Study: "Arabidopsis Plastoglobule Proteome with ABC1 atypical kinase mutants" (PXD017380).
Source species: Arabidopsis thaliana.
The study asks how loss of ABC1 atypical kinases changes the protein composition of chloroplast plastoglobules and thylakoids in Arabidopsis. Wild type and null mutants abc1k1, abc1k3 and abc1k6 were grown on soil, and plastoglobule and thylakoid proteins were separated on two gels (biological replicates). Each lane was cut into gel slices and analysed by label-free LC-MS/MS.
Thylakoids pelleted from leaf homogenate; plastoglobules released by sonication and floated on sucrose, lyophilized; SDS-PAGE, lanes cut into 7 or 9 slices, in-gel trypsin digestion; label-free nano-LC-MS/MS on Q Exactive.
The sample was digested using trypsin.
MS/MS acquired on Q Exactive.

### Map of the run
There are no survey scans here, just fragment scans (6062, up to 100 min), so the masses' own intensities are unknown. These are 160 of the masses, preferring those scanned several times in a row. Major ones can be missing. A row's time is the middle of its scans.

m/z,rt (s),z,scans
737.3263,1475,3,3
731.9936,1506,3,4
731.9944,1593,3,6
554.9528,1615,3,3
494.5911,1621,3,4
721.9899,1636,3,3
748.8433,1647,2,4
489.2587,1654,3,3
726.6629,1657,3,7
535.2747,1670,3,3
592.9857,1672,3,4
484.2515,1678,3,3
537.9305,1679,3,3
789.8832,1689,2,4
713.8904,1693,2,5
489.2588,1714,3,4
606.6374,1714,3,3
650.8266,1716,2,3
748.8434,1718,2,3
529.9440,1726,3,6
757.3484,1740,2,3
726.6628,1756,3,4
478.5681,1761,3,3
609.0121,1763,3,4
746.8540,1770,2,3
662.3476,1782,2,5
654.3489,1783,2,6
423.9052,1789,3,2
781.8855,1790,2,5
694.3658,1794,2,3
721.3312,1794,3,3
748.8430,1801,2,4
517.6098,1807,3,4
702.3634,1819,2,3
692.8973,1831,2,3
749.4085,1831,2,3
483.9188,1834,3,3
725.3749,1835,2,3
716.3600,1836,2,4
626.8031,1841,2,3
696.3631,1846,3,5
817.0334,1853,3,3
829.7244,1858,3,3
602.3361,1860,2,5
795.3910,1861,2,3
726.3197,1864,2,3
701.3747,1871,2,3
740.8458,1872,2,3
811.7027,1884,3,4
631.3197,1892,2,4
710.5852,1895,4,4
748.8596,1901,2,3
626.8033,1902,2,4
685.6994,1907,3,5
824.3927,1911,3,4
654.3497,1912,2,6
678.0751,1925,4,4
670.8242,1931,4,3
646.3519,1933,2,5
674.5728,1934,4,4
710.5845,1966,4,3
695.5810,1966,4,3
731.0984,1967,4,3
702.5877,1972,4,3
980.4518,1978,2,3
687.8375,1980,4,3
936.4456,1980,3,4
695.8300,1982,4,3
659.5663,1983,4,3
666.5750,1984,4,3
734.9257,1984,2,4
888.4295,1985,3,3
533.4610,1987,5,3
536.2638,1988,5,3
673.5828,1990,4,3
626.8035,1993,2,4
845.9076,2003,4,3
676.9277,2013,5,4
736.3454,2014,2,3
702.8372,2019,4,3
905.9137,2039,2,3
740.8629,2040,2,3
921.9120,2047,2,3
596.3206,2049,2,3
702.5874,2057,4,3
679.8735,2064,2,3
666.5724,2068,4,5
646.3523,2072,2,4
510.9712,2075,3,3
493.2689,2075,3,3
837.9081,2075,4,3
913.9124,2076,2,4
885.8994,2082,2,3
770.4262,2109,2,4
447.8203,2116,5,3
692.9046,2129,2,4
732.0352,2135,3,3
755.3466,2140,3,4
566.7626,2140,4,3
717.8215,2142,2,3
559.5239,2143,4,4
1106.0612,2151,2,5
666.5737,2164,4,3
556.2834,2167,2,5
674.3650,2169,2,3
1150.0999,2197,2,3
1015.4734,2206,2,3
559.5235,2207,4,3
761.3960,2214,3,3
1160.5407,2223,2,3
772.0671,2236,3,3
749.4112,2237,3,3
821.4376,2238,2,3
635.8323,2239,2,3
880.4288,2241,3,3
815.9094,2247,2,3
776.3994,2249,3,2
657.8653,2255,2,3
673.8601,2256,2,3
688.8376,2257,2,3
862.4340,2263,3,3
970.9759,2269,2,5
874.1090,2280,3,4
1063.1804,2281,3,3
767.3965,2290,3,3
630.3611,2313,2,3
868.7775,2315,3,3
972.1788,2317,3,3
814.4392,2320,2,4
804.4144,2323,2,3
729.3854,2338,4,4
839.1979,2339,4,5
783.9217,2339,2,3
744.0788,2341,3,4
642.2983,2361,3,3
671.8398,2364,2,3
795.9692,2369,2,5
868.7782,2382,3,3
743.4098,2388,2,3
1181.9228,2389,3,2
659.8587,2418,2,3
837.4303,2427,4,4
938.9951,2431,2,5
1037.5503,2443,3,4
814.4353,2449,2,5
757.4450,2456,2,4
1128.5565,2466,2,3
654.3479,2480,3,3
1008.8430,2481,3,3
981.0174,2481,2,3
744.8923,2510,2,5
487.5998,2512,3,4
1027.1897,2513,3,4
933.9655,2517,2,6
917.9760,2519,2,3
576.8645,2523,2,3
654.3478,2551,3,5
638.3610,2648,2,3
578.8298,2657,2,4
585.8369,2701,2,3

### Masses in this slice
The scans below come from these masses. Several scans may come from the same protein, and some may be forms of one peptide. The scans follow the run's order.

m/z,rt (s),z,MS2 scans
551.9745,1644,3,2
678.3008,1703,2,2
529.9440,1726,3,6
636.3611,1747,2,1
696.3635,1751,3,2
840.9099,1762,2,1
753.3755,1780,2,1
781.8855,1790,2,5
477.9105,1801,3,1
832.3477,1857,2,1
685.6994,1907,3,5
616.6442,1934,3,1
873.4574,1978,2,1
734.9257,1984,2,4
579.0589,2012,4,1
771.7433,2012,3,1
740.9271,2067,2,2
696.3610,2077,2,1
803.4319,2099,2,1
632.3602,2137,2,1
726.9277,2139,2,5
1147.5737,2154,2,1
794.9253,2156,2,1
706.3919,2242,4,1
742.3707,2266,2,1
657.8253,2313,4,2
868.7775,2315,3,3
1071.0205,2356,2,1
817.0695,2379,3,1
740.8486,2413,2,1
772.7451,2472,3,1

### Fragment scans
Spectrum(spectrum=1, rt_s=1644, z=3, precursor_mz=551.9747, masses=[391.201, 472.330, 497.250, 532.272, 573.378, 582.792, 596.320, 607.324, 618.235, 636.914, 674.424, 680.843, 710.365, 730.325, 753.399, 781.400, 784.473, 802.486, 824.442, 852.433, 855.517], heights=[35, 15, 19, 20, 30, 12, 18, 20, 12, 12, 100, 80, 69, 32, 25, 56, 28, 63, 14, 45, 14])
Identified fragments: y4 at 472.330 | y5 +T at 573.378 | y6 +T at 674.424 | y7 +Q at 802.486 | b4 at 497.250 | b5 +V at 596.320 | b6 +N at 710.365 | b7 +A at 781.400 | b7++ at 391.201 | b8 +A at 852.433 | y7-H2O at 784.473 | y8-H2O at 855.517 | b10-H2O++ at 532.272 | b11-H2O++ at 582.792 | a8 at 824.442
Leading candidate: RPENVNAAQTTLLAR - 99%
From: Fructose-bisphosphate aldolase 2, chloroplastic (FBA2, Q944G9)

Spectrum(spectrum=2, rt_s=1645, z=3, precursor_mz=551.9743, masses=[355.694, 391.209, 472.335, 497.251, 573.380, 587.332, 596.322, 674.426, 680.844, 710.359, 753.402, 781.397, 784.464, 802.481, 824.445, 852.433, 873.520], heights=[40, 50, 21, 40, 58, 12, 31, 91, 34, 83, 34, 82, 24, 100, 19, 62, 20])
Same precursor as scan 1 and at about the same time. Recurring here: scan 1's b6, b7, b7++, b8, y4, y5, y6 and y7.
Identified fragments: y4 at 472.335 | y5 +T at 573.380 | y6 +T at 674.426 | y7 +Q at 802.481 | y8 +A at 873.520 | b4 at 497.251 | b5 +V at 596.322 | b6 +N at 710.359 | b7 +A at 781.397 | b7++ at 391.209 | b8 +A at 852.433 | y7-H2O at 784.464 | a7 at 753.402 | a8 at 824.445
Leading candidate: RPENVNAAQTTLLAR - 99%
From: Fructose-bisphosphate aldolase 2, chloroplastic (FBA2, Q944G9)

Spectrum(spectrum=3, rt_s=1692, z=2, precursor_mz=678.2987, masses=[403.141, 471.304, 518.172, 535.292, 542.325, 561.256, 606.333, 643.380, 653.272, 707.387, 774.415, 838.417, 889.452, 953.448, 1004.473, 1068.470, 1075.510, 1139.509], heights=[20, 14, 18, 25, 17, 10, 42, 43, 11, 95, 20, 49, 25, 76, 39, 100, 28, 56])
Identified fragments: y5 at 535.292 | y6 +A at 606.333 | y7 +T at 707.387 | y8 +M at 838.417 | y9 +D at 953.448 | y10 +D at 1068.470 | y11 +A at 1139.509 | b4 at 403.141 | b5 +D at 518.172 | y7-CH4SO at 643.380 | y8-CH4SO at 774.415 | y9-CH4SO at 889.452 | y10-CH4SO at 1004.473 | y11-CH4SO at 1075.510 | y11-H2O++ at 561.256
Leading candidate: DTADDMTAM[Oxidation]VAAK - 99%
From: Arginase 2, chloroplastic/mitochondrial (ARGAH2, Q9ZPF5)

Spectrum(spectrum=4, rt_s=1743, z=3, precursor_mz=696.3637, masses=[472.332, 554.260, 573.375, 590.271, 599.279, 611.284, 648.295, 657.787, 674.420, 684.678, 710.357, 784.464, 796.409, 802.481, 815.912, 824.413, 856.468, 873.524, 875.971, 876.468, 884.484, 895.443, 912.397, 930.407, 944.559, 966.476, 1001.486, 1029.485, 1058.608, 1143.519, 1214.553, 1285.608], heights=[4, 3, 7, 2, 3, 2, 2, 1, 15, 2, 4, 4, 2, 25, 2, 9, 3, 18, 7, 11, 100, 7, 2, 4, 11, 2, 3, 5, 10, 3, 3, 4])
Compared with scan 1, this peptide measures about 433.17 Da heavier. Recurring here: that scan's y4, y5, y6 and y7. Moved by the same mass: scan 1's b4 to 930.407 (b8 here), b5 to 1029.485 (b9 here), b6 to 1143.519 (b10 here), b7 to 1214.553 (b11 here), b8 to 1285.608 (b12 here).
Identified fragments: y4 at 472.332 | y5 +T at 573.375 | y6 +T at 674.420 | y7 +Q at 802.481 | y8 +A at 873.524 | y9 +A at 944.559 | y10 +N at 1058.608 | y17++ at 884.484 | b5 at 590.271 | b8 +PEN at 930.407 | b9 +V at 1029.485 | b10 +N at 1143.519 | b11 +A at 1214.553 | b12 +A at 1285.608 | y7-H2O at 784.464 | y17-NH3++ at 875.971 | b8-H2O at 912.397 | b11-NH3++ at 599.279 | a9 at 1001.486 | PENVN internal at 554.260 | y17-NH3++ isotope at 876.468
Leading candidate: TW[Dioxidation]GGRPENVNAAQTTLLAR - 90%
From: Fructose-bisphosphate aldolase 2, chloroplastic (FBA2, Q944G9)

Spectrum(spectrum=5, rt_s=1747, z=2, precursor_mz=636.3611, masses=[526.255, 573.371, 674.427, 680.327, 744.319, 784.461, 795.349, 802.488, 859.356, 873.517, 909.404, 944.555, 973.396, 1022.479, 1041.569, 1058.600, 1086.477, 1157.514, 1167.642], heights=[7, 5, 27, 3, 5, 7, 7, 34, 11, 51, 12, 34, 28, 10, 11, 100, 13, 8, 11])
Compared with scan 2, the neutral mass is about 382.19 Da lighter. Recurring here: scan 2's y5, y6, y7 and y8.
Identified fragments: y5 at 573.371 | y6 +T at 674.427 | y7 +Q at 802.488 | y8 +A at 873.517 | y9 +A at 944.555 | y10 +N at 1058.600 | y7-H2O at 784.461 | y10-NH3 at 1041.569
Leading candidate: NVNAAQTTLLAR - 99%
From: Fructose-bisphosphate aldolase 2, chloroplastic (FBA2, Q944G9)

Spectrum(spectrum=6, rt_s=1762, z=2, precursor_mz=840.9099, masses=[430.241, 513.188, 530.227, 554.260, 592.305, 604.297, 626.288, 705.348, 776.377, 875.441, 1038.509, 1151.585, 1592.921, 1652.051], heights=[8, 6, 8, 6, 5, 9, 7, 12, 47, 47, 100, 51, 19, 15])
Identified fragments: y4 at 430.241 | y5 +C[Propionamide] at 604.297 | y6 +T at 705.348 | y7 +A at 776.377 | y8 +V at 875.441 | y9 +Y at 1038.509 | y10 +L at 1151.585 | b5 at 530.227 | b5-NH3 at 513.188 | b6-NH3 at 626.288
Leading candidate: ATDNQLYVATC[Propionamide]SPAR - 85%; alternatively none of these - 15%
From: Omega-amidase, chloroplastic (NLP3, Q8RUF8)

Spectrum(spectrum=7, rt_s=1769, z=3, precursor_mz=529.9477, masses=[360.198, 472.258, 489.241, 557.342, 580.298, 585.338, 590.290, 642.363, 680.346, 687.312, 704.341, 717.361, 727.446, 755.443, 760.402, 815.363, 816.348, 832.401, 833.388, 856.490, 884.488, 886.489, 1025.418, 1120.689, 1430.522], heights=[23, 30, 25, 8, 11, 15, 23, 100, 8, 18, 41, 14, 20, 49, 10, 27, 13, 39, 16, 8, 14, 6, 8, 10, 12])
Identified fragments: y3 +ANR at 360.198 | y4 +E at 489.241 | y5 +T at 590.290 | y6 +N at 704.341 | y7 +E at 833.388 | b4 at 472.258 | b5 +I at 585.338 | b6 +G at 642.363 | b7 +L at 755.443 | b8 +E at 884.488 | y6-NH3 at 687.312 | y7-H2O at 815.363 | y7-NH3 at 816.348 | a5 at 557.342 | a7 at 727.446 | a8 at 856.490
Leading candidate: RLDSIGLENTEANR - 90%
From: Fructose-bisphosphate aldolase 2, chloroplastic (FBA2, Q944G9)

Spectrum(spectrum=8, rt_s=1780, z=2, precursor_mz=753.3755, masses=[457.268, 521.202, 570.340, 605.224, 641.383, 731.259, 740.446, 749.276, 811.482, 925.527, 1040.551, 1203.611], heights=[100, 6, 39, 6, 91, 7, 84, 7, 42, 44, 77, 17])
Identified fragments: y6 at 570.340 | y7 +A at 641.383 | y8 +V at 740.446 | y9 +A at 811.482 | y10 +N at 925.527 | y11 +D at 1040.551 | y12 +Y at 1203.611 | b8-NH3 at 749.276
Leading candidate: GSTGYDNAVALPAGGR - 90%
From: Oxygen-evolving enhancer protein 1-1, chloroplastic (PSBO1, P23321) (or a close relative)

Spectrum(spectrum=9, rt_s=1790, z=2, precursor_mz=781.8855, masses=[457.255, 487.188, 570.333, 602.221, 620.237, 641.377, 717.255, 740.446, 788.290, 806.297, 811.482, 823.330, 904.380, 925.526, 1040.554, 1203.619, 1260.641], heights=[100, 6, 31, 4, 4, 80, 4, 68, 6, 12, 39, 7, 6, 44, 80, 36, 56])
Compared with scan 8, the neutral mass is about 57.02 Da heavier. Recurring here: scan 8's y7, y8, y9, y10, y11 and y12.
Identified fragments: y5 at 457.255 | y7 +AL at 641.377 | y8 +V at 740.446 | y9 +A at 811.482 | y10 +N at 925.526 | y11 +D at 1040.554 | y12 +Y at 1203.619 | y13 +G at 1260.641 | b9 at 823.330 | b7-H2O at 620.237 | b9-NH3 at 806.297 | b10-H2O at 904.380
Leading candidate: GGSTGYDNAVALPAGGR - 99%
From: Oxygen-evolving enhancer protein 1-1, chloroplastic (PSBO1, P23321) (or a close relative)

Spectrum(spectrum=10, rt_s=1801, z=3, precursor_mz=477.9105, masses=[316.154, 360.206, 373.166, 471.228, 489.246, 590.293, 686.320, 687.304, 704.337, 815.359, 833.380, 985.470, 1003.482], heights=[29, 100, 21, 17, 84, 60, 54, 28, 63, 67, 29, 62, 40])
Relative to scan 7, the neutral mass is about 156.11 Da lighter. Recurring here: that scan's y3, y4, y5, y6 and y7. Moved by the same mass: that scan's b4 to 316.154 (b3 here).
Identified fragments: y3 +ANR at 360.206 | y4 +E at 489.246 | y5 +T at 590.293 | y6 +N at 704.337 | y7 +E at 833.380 | y9 +GL at 1003.482 | b3 +LDS at 316.154 | y4-H2O at 471.228 | y6-H2O at 686.320 | y6-NH3 at 687.304 | y7-H2O at 815.359 | y9-H2O at 985.470
Leading candidate: LDSIGLENTEANR - 99%
From: Fructose-bisphosphate aldolase 2, chloroplastic (FBA2, Q944G9)

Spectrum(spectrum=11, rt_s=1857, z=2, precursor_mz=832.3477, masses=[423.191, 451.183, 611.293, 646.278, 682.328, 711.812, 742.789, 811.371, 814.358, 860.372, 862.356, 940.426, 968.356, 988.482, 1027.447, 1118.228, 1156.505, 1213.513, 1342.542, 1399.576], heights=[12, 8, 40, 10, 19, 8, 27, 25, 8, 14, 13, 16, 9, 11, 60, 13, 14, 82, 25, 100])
Identified fragments: y5 at 611.293 | y6 +A at 682.328 | y7 +E at 811.371 | y8 +E at 940.426 | y9 +S at 1027.447 | y10 +E at 1156.505 | y11 +G at 1213.513 | y12 +E at 1342.542 | y13 +G at 1399.576 | b4 at 451.183 | a4 at 423.191
Leading candidate: YTGEGESEEAKEGMF - 99%
From: Fructose-bisphosphate aldolase 2, chloroplastic (FBA2, Q944G9) (or a close relative)

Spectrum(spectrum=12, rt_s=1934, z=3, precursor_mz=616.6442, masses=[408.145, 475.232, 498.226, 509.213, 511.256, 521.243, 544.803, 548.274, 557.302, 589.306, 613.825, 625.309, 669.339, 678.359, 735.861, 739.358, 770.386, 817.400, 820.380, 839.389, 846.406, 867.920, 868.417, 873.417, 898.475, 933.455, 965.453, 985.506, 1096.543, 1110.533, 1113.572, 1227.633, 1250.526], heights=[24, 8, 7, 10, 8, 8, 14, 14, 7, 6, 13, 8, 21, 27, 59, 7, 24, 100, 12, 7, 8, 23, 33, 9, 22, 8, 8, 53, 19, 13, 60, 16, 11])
Identified fragments: y5 at 669.339 | y6 +T at 770.386 | y7 +K at 898.475 | y8 +S at 985.506 | y9 +Q at 1113.572 | y10++ +I at 613.825 | y11++ +E at 678.359 | y12++ +D at 735.861 | y13++ +Y at 817.400 | y14++ +T at 867.920 | y9-NH3 at 1096.543 | y9-H2O++ at 548.274 | b7-NH3 at 846.406 | YDE internal at 408.145 | y14++ isotope at 868.417
Leading candidate: LTYDEIQSKTYMEVK - 99%
From: Oxygen-evolving enhancer protein 1-1, chloroplastic (PSBO1, P23321) (or a close relative)

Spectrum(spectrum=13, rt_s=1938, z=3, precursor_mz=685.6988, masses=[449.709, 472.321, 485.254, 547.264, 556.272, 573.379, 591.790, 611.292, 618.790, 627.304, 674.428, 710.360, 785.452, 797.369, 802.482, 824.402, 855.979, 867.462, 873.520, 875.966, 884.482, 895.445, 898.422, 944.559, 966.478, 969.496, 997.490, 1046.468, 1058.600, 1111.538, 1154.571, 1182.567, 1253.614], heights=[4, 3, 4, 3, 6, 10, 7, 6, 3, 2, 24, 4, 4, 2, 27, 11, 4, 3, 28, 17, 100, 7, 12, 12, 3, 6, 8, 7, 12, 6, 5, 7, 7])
Against scan 4, the neutral mass is about 31.99 Da lighter. Shared peaks include scan 4's y4, y5, y6, y7, y8, y9, y10 and y17++. Moved by the same mass: that scan's b8 to 898.422, b9 to 997.490, b10 to 1111.538, b11 to 1182.567, b12 to 1253.614.
Identified fragments: y4 at 472.321 | y5 +T at 573.379 | y6 +T at 674.428 | y7 +Q at 802.482 | y8 +A at 873.520 | y9 +A at 944.559 | y10 +N at 1058.600 | y16++ at 855.979 | y17++ +G at 884.482 | b8 at 898.422 | b8++ at 449.709 | b9 +V at 997.490 | b10 +N at 1111.538 | b10++ at 556.272 | b11 +A at 1182.567 | b11++ at 591.790 | b12 +A at 1253.614 | b12++ at 627.304 | y7-NH3 at 785.452 | y17-NH3++ at 875.966 | b10-H2O++ at 547.264 | b12-NH3++ at 618.790 | a9 at 969.496 | a11 at 1154.571
Leading candidate: TWGGRPENVNAAQTTLLAR - 99%
From: Fructose-bisphosphate aldolase 2, chloroplastic (FBA2, Q944G9)

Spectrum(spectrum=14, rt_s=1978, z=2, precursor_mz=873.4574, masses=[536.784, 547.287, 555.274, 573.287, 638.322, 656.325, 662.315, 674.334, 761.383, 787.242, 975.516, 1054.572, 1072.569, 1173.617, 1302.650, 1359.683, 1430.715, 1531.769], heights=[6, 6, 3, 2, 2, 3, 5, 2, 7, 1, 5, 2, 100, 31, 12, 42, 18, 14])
Identified fragments: y5 at 547.287 | y6 +D at 662.315 | y7 +V at 761.383 | y9 +TI at 975.516 | y10 +P at 1072.569 | y10++ at 536.784 | y11 +T at 1173.617 | y12 +E at 1302.650 | y13 +G at 1359.683 | y14 +A at 1430.715 | y15 +T at 1531.769 | b6 at 573.287 | b7 +T at 674.334 | b6-H2O at 555.274 | b7-H2O at 656.325
Leading candidate: TLTAGETPTIVDTDVGR - 99%
From: Omega-amidase, chloroplastic (NLP3, Q8RUF8)

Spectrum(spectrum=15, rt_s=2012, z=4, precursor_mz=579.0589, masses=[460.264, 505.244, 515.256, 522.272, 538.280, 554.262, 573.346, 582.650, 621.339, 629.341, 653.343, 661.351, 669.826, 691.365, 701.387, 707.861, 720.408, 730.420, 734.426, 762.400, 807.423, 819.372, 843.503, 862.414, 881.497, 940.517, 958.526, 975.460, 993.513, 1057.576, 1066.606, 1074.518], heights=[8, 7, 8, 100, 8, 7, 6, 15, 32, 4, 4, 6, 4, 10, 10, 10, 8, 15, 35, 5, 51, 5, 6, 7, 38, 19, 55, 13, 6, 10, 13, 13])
Identified fragments: y4 at 522.272 | y5 +V at 621.339 | y6 +L at 734.426 | y7 +F at 881.497 | y9 +GK at 1066.606 | y12++ +SFT at 701.387 | y14++ +PD at 807.423 | y17+++ +SGK at 629.341 | y19+++ +DA at 691.365 | b5 at 515.256 | y4-NH3 at 505.244 | b6-H2O at 554.262 | b14-H2O++ at 707.861
Leading candidate: QLDASGKPDSFTGKFLVPSYR - 90%
From: Oxygen-evolving enhancer protein 1-1, chloroplastic (PSBO1, P23321)

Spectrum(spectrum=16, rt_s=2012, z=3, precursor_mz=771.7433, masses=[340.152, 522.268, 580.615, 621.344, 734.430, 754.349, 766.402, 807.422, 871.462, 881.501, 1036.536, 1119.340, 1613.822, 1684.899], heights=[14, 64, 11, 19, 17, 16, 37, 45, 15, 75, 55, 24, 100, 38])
Same neutral mass as scan 15, in a different charge state and at about the same time. Shared peaks include scan 15's y4, y5, y6, y7 and y14++.
Identified fragments: y4 at 522.268 | y5 +V at 621.344 | y6 +L at 734.430 | y7 +F at 881.501 | y14 at 1613.822 | y14++ at 807.422 | y15++ +K at 871.462 | y19++ at 1036.536 | b3-NH3 at 340.152
Leading candidate: QLDASGKPDSFTGKFLVPSYR - 90%
From: Oxygen-evolving enhancer protein 1-1, chloroplastic (PSBO1, P23321)

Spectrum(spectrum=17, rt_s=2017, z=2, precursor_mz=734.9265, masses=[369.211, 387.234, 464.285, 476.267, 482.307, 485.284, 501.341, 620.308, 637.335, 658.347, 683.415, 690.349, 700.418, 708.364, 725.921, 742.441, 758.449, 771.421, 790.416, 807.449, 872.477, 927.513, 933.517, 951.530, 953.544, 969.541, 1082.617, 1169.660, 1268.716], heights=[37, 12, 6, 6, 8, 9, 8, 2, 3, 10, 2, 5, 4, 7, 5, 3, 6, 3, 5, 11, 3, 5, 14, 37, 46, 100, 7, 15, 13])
Identified fragments: y5 at 501.341 | y8 +GP[Oxidation]S at 758.449 | y9 +N at 872.477 | y10 +P at 969.541 | y11 +I at 1082.617 | y12 +S at 1169.660 | y13 +V at 1268.716 | y7-H2O at 683.415 | y10-H2O at 951.530 | y10-H2O++ at 476.267 | b4-H2O at 369.211 | b5-H2O at 482.307 | precursor-H2O++ at 725.921
Leading candidate: TVVSIPNGP[Oxidation]SALAVK - 70%; alternatively none of these - 30%
From: Fructose-bisphosphate aldolase 2, chloroplastic (FBA2, Q944G9) (or a close relative), if the peptide is right

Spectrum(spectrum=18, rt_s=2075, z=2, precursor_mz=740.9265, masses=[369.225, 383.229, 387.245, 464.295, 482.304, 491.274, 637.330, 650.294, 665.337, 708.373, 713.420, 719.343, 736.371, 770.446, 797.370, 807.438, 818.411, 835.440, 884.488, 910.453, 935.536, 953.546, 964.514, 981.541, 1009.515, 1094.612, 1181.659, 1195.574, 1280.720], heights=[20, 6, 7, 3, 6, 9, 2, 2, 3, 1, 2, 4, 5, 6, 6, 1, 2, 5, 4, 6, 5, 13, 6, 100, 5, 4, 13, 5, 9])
Identified fragments: y7 at 713.420 | y8 +G at 770.446 | y9 +N at 884.488 | y10 +P at 981.541 | y10++ at 491.274 | y12 +SI at 1181.659 | y13 +V at 1280.720 | y10-NH3 at 964.514 | b5-H2O at 482.304
Leading candidate: TVVSIPNGPS[Formyl]ALAVK - 80%; alternatively none of these - 20%
From: Fructose-bisphosphate aldolase 2, chloroplastic (FBA2, Q944G9) (or a close relative), if the peptide is right

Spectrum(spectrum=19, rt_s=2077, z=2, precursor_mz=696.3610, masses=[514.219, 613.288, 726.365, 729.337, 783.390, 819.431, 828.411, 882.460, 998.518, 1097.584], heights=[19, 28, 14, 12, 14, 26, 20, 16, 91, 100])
Identified fragments: b7 at 729.337 | b8 +V at 828.411 | b10 +IG at 998.518 | b11 +V at 1097.584
Leading candidate: SKPETGEVIGVFE - 85%; alternatively none of these - 15%
From: Oxygen-evolving enhancer protein 1-1, chloroplastic (PSBO1, P23321) (or a close relative)

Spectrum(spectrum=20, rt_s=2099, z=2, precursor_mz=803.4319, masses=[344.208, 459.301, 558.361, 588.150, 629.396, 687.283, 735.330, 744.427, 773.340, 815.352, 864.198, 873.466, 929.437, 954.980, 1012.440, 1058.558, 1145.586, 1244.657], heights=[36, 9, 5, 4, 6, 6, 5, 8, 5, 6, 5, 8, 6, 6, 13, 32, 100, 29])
Identified fragments: y4 at 459.301 | y5 +V at 558.361 | y6 +A at 629.396 | y7 +D at 744.427 | y8 +E at 873.466 | y10 +GQ at 1058.558 | y11 +S at 1145.586 | y12 +V at 1244.657
Leading candidate: FTLVSGQEDAVQLAK - 99%
From: Metallo-hydrolase/oxidoreductase superfamily protein (T3M22.5, Q9C535)

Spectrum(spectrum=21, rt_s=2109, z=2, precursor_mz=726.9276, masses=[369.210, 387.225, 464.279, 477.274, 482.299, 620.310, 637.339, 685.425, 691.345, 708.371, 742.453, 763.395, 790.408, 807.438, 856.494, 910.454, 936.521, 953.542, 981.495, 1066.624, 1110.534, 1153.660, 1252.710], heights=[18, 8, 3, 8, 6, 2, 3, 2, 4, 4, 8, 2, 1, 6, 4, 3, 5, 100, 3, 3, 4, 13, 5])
Identified fragments: y7 at 685.425 | y8 +G at 742.453 | y9 +N at 856.494 | y10 +P at 953.542 | y10++ at 477.274 | y11 +I at 1066.624 | y12 +S at 1153.660 | b4 at 387.225 | y10-NH3 at 936.521 | b4-H2O at 369.210 | b5-H2O at 482.299
Leading candidate: TVVSIPNGPSALAVK - 99%
From: Fructose-bisphosphate aldolase 2, chloroplastic (FBA2, Q944G9) (or a close relative)

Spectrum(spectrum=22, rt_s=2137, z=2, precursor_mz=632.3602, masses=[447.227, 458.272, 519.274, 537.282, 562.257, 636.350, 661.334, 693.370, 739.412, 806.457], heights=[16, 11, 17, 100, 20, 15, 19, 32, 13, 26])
Identified fragments: y5 at 537.282 | y6 +V at 636.350 | y7 +G at 693.370 | y8 +L at 806.457
Leading candidate: ATTALLGVPLGHN - 90%
From: Arginase 2, chloroplastic/mitochondrial (ARGAH2, Q9ZPF5)

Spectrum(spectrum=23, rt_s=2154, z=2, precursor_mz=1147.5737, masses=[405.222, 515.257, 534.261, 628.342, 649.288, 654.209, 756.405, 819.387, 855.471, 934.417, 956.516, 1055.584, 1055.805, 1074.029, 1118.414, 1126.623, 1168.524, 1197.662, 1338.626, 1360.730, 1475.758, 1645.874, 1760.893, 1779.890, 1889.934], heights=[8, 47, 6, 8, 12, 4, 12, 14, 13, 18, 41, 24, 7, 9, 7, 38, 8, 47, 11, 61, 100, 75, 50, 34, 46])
Identified fragments: y5 at 515.257 | y6 +L at 628.342 | y7 +Q at 756.405 | y8 +V at 855.471 | y9 +T at 956.516 | y10 +V at 1055.584 | y11 +A at 1126.623 | y12 +A at 1197.662 | y13 +Y at 1360.730 | y14 +D at 1475.758 | y16 +GI at 1645.874 | y17 +D at 1760.893 | y18 +E at 1889.934 | y20++ +KE at 1074.029 | b4 at 534.261 | b5 +D at 649.288 | b7 +GI at 819.387 | b8 +D at 934.417 | b10 +YA at 1168.524 | b12 +AV at 1338.626 | b16 at 1779.890
Leading candidate: FKEEDGIDYAAVTVQLPGGER - 99%
From: Oxygen-evolving enhancer protein 1-1, chloroplastic (PSBO1, P23321) (or a close relative)

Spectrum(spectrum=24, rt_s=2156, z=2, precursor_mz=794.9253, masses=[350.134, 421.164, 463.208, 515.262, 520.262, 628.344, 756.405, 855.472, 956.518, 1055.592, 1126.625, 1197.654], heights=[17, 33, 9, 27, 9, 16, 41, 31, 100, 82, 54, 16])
Compared with scan 23, this peptide measures about 705.30 Da lighter. Shared peaks include scan 23's y5, y6, y7, y8, y9, y10, y11 and y12.
Identified fragments: y5 at 515.262 | y6 +L at 628.344 | y7 +Q at 756.405 | y8 +V at 855.472 | y9 +T at 956.518 | y10 +V at 1055.592 | y11 +A at 1126.625 | y12 +A at 1197.654 | DYA internal at 350.134
Leading candidate: IDYAAVTVQLPGGER - 99%
From: Oxygen-evolving enhancer protein 1-1, chloroplastic (PSBO1, P23321) (or a close relative)

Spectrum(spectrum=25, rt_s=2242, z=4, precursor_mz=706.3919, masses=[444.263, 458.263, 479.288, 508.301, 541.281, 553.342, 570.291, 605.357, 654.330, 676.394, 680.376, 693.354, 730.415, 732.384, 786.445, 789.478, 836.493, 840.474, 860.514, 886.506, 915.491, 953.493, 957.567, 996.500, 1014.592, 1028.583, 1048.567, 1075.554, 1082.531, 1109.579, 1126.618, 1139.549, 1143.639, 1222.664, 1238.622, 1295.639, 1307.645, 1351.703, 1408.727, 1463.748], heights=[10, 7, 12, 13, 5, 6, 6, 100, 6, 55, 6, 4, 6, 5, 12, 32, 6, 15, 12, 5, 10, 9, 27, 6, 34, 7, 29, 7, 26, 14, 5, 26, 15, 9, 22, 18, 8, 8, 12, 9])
Identified fragments: y4 at 508.301 | y5 +P at 605.357 | y6 +A at 676.394 | y7 +L at 789.478 | y8 +A at 860.514 | y9 +P at 957.567 | y9++ at 479.288 | y10 +G at 1014.592 | y11 +E at 1143.639 | y20++ at 1048.567 | y22++ +GV at 1126.618 | b5 at 458.263 | b17++ at 840.474 | b6-H2O at 553.342
Leading candidate: ATTALLGVPLGHNSSFLEGPALAPPHVR - 90%
From: Arginase 2, chloroplastic/mitochondrial (ARGAH2, Q9ZPF5)

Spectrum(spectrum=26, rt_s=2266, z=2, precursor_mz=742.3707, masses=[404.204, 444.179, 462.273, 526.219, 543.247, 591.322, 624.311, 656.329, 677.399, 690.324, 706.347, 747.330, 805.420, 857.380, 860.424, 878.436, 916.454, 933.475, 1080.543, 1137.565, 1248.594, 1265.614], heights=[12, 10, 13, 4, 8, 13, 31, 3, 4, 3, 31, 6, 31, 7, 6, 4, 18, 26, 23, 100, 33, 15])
Identified fragments: y4 at 462.273 | y5 +E at 591.322 | y6 +D at 706.347 | y7 +V at 805.420 | y8 +Q at 933.475 | y9 +F at 1080.543 | y10 +G at 1137.565 | y11 +Q at 1265.614 | y8-NH3 at 916.454 | y11-NH3 at 1248.594 | y11-H2O++ at 624.311
Leading candidate: AFQGFQVDEALMK - 99%
From: Ornithine transcarbamylase, chloroplastic (OTC, O50039)

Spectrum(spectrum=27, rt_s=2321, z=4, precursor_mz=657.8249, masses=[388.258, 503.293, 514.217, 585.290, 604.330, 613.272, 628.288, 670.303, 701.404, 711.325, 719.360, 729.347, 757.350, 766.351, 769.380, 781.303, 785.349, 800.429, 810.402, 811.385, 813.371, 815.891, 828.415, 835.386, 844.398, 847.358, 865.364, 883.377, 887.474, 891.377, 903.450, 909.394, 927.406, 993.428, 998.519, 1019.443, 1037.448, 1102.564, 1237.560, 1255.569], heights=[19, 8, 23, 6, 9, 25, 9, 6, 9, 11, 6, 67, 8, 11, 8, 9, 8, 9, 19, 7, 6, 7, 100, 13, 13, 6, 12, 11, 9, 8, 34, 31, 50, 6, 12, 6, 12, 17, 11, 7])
Identified fragments: -
Leading candidate: no reliable match

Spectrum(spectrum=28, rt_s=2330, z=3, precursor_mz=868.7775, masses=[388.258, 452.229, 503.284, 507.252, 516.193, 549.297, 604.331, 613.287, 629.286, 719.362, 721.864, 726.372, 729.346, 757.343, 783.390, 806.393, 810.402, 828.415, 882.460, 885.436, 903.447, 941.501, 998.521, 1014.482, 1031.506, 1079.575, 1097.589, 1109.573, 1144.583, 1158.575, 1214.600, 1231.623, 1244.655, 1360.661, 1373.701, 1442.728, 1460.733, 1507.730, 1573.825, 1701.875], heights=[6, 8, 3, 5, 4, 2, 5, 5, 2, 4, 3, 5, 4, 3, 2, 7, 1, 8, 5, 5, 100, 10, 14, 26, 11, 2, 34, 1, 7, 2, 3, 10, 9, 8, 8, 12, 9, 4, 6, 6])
Relative to scan 19, this peptide measures about 1212.60 Da heavier. Recurring here: that scan's b7, b8, b10 and b11.
Identified fragments: y4 at 388.258 | y5 +D at 503.284 | y6 +T at 604.331 | y7 +D at 719.362 | y8 +S at 806.393 | y9 +P at 903.447 | y9++ at 452.229 | y10 +Q at 1031.506 | y11 +L at 1144.583 | y12 +S at 1231.623 | y13 +E at 1360.661 | y14 +F at 1507.730 | b7 at 729.346 | b8 +V at 828.415 | b9 +I at 941.501 | b10 +G at 998.521 | b11 +V at 1097.589 | b11++ at 549.297 | b12 +F at 1244.655 | b13 +E at 1373.701 | b14 +S at 1460.733 | b15 +L at 1573.825 | b16 +Q at 1701.875 | y9-H2O at 885.436 | y10-NH3 at 1014.482 | y10-H2O++ at 507.252 | y12-NH3 at 1214.600 | b8-H2O at 810.402 | b11-H2O at 1079.575 | b14-H2O at 1442.728 | b14-H2O++ at 721.864 | PSDTD internal at 516.193 | PETGEV internal at 613.287
Leading candidate: SKPETGEVIGVFESLQPSDTDLGAK - 99%
From: Oxygen-evolving enhancer protein 1-1, chloroplastic (PSBO1, P23321) (or a close relative)

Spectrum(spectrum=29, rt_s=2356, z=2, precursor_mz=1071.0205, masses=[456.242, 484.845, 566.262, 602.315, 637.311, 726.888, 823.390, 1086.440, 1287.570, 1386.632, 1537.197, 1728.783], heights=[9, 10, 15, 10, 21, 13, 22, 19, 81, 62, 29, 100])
Identified fragments: y5 at 566.262 | y7 +WA at 823.390 | y11 at 1287.570 | y12 +V at 1386.632 | y16 at 1728.783
Leading candidate: EAVIGADVVYSDVWASM[Oxidation]GQK - 90%
From: Ornithine transcarbamylase, chloroplastic (OTC, O50039)

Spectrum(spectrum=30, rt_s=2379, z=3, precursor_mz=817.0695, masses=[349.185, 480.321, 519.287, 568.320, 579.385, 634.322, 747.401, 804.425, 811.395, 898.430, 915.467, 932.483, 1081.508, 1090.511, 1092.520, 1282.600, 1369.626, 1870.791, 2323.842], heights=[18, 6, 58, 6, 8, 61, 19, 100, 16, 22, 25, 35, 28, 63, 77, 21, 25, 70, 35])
Identified fragments: y3 +SSR at 349.185 | y5 +GL at 519.287 | y6 +D at 634.322 | y7 +L at 747.401 | y8 +G at 804.425 | y9 +Q at 932.483 | y10 +C[Carbamidomethyl] at 1092.520 | y11 +W[Trp->Kynurenin] at 1282.600 | y12 +S at 1369.626 | y17 at 1870.791 | y20++ +PLV at 1090.511 | b5 at 480.321 | b6 +V at 579.385 | y9-NH3 at 915.467 | y20-H2O++ at 1081.508 | precursor-NH3+++ at 811.395
Leading candidate: GLVPLVGSNNESW[Trp->Kynurenin]C[Carbamidomethyl]QGLDGLSSR - 90%
From: Fructose-bisphosphate aldolase 2, chloroplastic (FBA2, Q944G9)

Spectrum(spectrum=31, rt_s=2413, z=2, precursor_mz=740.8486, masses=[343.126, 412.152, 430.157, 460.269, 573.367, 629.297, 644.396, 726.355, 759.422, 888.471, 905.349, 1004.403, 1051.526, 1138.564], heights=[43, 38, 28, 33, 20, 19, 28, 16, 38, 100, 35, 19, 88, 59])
Identified fragments: y4 at 460.269 | y5 +I at 573.367 | y6 +A at 644.396 | y7 +D at 759.422 | y8 +E at 888.471 | y9 +Y at 1051.526 | y10 +S at 1138.564 | b3 +[Acetyl]-GNE at 343.126 | b4 +S at 430.157 | b4-H2O at 412.152 | b9-NH3 at 1004.403
Leading candidate: [Acetyl]-GNESYEDAIEALK - 99%
From: Beta carbonic anhydrase 2, chloroplastic (BCA2, P42737)

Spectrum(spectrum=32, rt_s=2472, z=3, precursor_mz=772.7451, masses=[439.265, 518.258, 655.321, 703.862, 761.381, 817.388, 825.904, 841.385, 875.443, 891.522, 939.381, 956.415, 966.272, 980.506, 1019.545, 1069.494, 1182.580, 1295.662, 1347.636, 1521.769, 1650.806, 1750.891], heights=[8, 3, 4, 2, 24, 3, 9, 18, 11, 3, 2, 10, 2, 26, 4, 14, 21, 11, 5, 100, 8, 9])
Identified fragments: y4 at 518.258 | y5 +H at 655.321 | y7 +GE at 841.385 | y8 +D at 956.415 | y9 +L at 1069.494 | y10 +L at 1182.580 | y11 +I at 1295.662 | y13 +PE at 1521.769 | y13++ at 761.381 | y14 +E at 1650.806 | y14++ at 825.904 | y15++ +V at 875.443 | y17++ +PI at 980.506 | y8-NH3 at 939.381 | y12-H2O++ at 703.862 | y14-NH3++ at 817.388
Leading candidate: SGLVPIVEPEILLDGEHDIDR - 99%
From: Fructose-bisphosphate aldolase 2, chloroplastic (FBA2, Q944G9)

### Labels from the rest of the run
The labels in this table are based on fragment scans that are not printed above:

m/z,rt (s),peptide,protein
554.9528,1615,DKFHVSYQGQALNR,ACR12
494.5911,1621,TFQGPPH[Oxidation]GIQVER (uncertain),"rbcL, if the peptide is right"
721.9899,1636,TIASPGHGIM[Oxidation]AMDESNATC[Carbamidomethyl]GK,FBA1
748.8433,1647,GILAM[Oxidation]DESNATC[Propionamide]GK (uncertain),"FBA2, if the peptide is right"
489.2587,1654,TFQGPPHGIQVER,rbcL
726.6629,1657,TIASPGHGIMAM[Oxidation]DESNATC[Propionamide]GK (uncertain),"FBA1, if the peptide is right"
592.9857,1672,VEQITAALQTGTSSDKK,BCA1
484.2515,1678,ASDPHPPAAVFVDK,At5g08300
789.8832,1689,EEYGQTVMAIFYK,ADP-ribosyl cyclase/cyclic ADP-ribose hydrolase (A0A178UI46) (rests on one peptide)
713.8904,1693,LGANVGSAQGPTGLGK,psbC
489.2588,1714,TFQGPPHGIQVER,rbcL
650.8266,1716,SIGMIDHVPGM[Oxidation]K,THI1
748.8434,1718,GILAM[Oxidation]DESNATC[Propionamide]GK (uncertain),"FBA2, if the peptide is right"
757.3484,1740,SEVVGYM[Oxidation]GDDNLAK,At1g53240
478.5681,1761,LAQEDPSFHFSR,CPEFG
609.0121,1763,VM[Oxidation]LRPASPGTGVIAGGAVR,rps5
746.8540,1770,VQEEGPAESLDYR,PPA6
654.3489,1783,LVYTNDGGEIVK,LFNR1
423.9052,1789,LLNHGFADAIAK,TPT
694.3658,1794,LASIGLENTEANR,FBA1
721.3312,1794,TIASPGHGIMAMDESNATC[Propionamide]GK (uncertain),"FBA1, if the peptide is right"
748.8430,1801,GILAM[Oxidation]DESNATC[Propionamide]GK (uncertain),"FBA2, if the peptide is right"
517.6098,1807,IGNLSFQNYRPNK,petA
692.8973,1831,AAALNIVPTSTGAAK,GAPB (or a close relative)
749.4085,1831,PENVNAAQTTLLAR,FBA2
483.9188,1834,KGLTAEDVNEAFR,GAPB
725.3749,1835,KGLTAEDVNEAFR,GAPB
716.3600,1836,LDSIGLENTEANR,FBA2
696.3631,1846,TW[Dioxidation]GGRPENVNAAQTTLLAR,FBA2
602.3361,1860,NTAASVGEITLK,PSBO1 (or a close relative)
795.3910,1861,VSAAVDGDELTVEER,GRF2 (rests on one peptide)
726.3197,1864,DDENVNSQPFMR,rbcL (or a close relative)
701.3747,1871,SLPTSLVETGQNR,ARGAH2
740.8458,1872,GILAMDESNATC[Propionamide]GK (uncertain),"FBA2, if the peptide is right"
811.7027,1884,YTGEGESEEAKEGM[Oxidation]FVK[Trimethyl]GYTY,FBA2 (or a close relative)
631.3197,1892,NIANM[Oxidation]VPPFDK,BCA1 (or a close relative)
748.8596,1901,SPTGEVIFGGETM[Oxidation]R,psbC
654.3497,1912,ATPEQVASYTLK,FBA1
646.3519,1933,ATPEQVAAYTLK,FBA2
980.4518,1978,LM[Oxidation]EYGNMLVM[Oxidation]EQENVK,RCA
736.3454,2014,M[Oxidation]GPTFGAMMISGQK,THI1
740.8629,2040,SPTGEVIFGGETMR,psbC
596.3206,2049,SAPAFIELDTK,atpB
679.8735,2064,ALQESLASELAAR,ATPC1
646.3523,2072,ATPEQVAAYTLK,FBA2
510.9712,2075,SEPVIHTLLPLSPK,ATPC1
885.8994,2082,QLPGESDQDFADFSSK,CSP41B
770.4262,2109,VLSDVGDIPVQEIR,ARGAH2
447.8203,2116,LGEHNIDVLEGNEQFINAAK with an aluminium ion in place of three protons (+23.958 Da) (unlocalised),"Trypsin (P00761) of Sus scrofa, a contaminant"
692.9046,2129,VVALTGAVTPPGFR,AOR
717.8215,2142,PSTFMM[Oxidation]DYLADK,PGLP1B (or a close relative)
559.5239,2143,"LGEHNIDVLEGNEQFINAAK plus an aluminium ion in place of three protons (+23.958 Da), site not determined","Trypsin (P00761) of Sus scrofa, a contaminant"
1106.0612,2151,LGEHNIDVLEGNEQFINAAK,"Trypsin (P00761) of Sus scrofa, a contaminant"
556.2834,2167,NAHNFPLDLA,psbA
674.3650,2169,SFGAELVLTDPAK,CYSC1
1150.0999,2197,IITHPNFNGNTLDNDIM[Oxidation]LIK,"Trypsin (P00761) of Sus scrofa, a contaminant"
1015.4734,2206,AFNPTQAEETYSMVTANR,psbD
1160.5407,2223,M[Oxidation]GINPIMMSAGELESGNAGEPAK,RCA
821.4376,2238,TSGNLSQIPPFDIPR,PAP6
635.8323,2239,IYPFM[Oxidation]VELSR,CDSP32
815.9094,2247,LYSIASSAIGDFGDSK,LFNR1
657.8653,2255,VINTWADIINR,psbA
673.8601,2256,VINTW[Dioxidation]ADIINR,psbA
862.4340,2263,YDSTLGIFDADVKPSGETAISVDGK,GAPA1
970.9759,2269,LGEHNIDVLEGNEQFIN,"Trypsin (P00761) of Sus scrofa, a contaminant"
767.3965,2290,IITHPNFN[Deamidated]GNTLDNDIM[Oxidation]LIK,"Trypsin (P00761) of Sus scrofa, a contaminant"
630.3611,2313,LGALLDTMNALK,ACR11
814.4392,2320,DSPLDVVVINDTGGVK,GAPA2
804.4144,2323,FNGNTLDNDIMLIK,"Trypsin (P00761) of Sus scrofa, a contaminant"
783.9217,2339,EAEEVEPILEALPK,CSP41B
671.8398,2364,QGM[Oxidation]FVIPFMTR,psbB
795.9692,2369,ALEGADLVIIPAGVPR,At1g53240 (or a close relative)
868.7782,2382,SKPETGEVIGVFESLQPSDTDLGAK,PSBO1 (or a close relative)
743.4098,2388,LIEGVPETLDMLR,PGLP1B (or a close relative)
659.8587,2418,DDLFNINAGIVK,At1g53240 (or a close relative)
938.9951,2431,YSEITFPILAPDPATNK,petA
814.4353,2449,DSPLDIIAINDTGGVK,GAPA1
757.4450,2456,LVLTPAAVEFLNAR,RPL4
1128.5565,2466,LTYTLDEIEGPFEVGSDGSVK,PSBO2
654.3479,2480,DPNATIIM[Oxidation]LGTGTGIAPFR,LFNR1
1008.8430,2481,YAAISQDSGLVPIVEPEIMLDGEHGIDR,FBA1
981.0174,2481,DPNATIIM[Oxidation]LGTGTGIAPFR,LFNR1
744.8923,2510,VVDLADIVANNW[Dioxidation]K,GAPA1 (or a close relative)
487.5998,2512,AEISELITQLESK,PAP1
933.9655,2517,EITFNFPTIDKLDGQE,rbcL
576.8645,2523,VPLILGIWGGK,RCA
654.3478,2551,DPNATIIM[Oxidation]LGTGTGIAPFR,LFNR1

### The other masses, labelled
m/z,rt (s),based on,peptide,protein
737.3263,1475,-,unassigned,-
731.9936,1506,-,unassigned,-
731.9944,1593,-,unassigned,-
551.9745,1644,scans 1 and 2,RPENVNAAQTTLLAR,FBA2
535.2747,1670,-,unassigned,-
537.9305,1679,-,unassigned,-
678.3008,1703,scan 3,DTADDMTAM[Oxidation]VAAK,ARGAH2
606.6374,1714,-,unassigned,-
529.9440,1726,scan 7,RLDSIGLENTEANR,FBA2
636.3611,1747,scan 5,NVNAAQTTLLAR,FBA2
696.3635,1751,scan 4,TW[Dioxidation]GGRPENVNAAQTTLLAR,FBA2
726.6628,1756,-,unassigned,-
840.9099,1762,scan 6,ATDNQLYVATC[Propionamide]SPAR,NLP3
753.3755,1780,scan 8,GSTGYDNAVALPAGGR,PSBO1 (or a close relative)
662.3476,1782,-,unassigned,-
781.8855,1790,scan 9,GGSTGYDNAVALPAGGR,PSBO1 (or a close relative)
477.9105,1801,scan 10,LDSIGLENTEANR,FBA2
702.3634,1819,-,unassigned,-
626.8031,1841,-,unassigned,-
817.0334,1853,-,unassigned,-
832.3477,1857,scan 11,YTGEGESEEAKEGMF,FBA2 (or a close relative)
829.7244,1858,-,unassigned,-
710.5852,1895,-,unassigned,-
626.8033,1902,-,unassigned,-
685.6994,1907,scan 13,TWGGRPENVNAAQTTLLAR,FBA2
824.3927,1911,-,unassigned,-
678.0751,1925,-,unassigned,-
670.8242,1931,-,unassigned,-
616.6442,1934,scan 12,LTYDEIQSKTYMEVK,PSBO1 (or a close relative)
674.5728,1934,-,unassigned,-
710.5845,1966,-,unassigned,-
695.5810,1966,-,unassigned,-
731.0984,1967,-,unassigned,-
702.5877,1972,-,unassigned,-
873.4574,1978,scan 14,TLTAGETPTIVDTDVGR,NLP3
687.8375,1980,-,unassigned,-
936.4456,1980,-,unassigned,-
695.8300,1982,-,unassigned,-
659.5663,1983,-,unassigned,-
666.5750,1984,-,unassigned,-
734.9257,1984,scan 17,TVVSIPNGP[Oxidation]SALAVK (uncertain),"FBA2 (or a close relative), if the peptide is right"
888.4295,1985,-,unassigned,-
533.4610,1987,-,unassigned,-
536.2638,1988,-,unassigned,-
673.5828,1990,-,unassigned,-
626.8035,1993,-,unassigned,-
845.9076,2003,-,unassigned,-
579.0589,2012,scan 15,QLDASGKPDSFTGKFLVPSYR,PSBO1
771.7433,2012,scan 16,QLDASGKPDSFTGKFLVPSYR,PSBO1
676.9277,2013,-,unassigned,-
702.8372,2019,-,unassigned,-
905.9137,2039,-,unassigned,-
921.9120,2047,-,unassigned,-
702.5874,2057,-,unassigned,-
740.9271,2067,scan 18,TVVSIPNGPS[Formyl]ALAVK (uncertain),"FBA2 (or a close relative), if the peptide is right"
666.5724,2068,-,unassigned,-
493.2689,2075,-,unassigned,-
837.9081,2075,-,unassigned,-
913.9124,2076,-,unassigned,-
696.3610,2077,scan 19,SKPETGEVIGVFE,PSBO1 (or a close relative)
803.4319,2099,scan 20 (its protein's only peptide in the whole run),FTLVSGQEDAVQLAK,T3M22.5 (rests on one peptide)
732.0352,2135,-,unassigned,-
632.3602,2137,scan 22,ATTALLGVPLGHN,ARGAH2
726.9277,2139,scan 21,TVVSIPNGPSALAVK,FBA2 (or a close relative)
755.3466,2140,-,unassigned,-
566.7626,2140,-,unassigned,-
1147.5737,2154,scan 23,FKEEDGIDYAAVTVQLPGGER,PSBO1 (or a close relative)
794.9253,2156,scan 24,IDYAAVTVQLPGGER,PSBO1 (or a close relative)
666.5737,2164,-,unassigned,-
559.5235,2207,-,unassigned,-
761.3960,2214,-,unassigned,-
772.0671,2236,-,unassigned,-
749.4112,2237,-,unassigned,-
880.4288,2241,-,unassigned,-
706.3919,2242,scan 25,ATTALLGVPLGHNSSFLEGPALAPPHVR,ARGAH2
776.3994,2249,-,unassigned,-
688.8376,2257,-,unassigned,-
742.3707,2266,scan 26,AFQGFQVDEALMK,OTC
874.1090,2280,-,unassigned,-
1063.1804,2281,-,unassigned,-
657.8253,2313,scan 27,unassigned,-
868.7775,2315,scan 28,SKPETGEVIGVFESLQPSDTDLGAK,PSBO1 (or a close relative)
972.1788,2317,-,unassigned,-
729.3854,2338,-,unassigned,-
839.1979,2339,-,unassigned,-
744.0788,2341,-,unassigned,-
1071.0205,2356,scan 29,EAVIGADVVYSDVWASM[Oxidation]GQK,OTC
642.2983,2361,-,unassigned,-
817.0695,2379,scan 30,GLVPLVGSNNESW[Trp->Kynurenin]C[Carbamidomethyl]QGLDGLSSR,FBA2
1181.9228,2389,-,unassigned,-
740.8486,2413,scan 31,[Acetyl]-GNESYEDAIEALK,BCA2
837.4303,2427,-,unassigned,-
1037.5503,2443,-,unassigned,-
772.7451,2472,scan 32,SGLVPIVEPEILLDGEHDIDR,FBA2
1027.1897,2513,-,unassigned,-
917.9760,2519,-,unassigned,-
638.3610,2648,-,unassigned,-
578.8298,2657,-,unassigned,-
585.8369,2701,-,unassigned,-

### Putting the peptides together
- Scans 1, 2, 4, 5, 7, 10, 11, 13, 21, 30 and 32: 9 peptides of Fructose-bisphosphate aldolase 2, chloroplastic (FBA2, Q944G9). These scans cover residues 82-95, 150-172, 188-202, 218-238, 348-366 and 378-392 of its 398 residues. 2 of the peptides could also come from a close relative. Scans 17 and 18 may belong here too.
- Scans 3, 22 and 25: 3 peptides of Arginase 2, chloroplastic/mitochondrial (ARGAH2, Q9ZPF5). These scans cover residues 65-92 and 321-333 of its 344 residues.
- Scans 6 and 14: 2 peptides of Omega-amidase, chloroplastic (NLP3, Q8RUF8). These scans cover residues 220-236 and 285-299 of its 369 residues.
- Scans 8, 9, 12, 15, 16, 19, 23, 24 and 28: 8 peptides of Oxygen-evolving enhancer protein 1-1, chloroplastic (PSBO1, P23321). These scans cover residues 92-106, 188-208, 217-237, 248-264 and 292-316 of its 332 residues. 7 of the peptides could also come from a close relative.
- Scans 26 and 29: 2 peptides of Ornithine transcarbamylase, chloroplastic (OTC, O50039). These scans cover residues 282-301 and 310-322 of its 375 residues.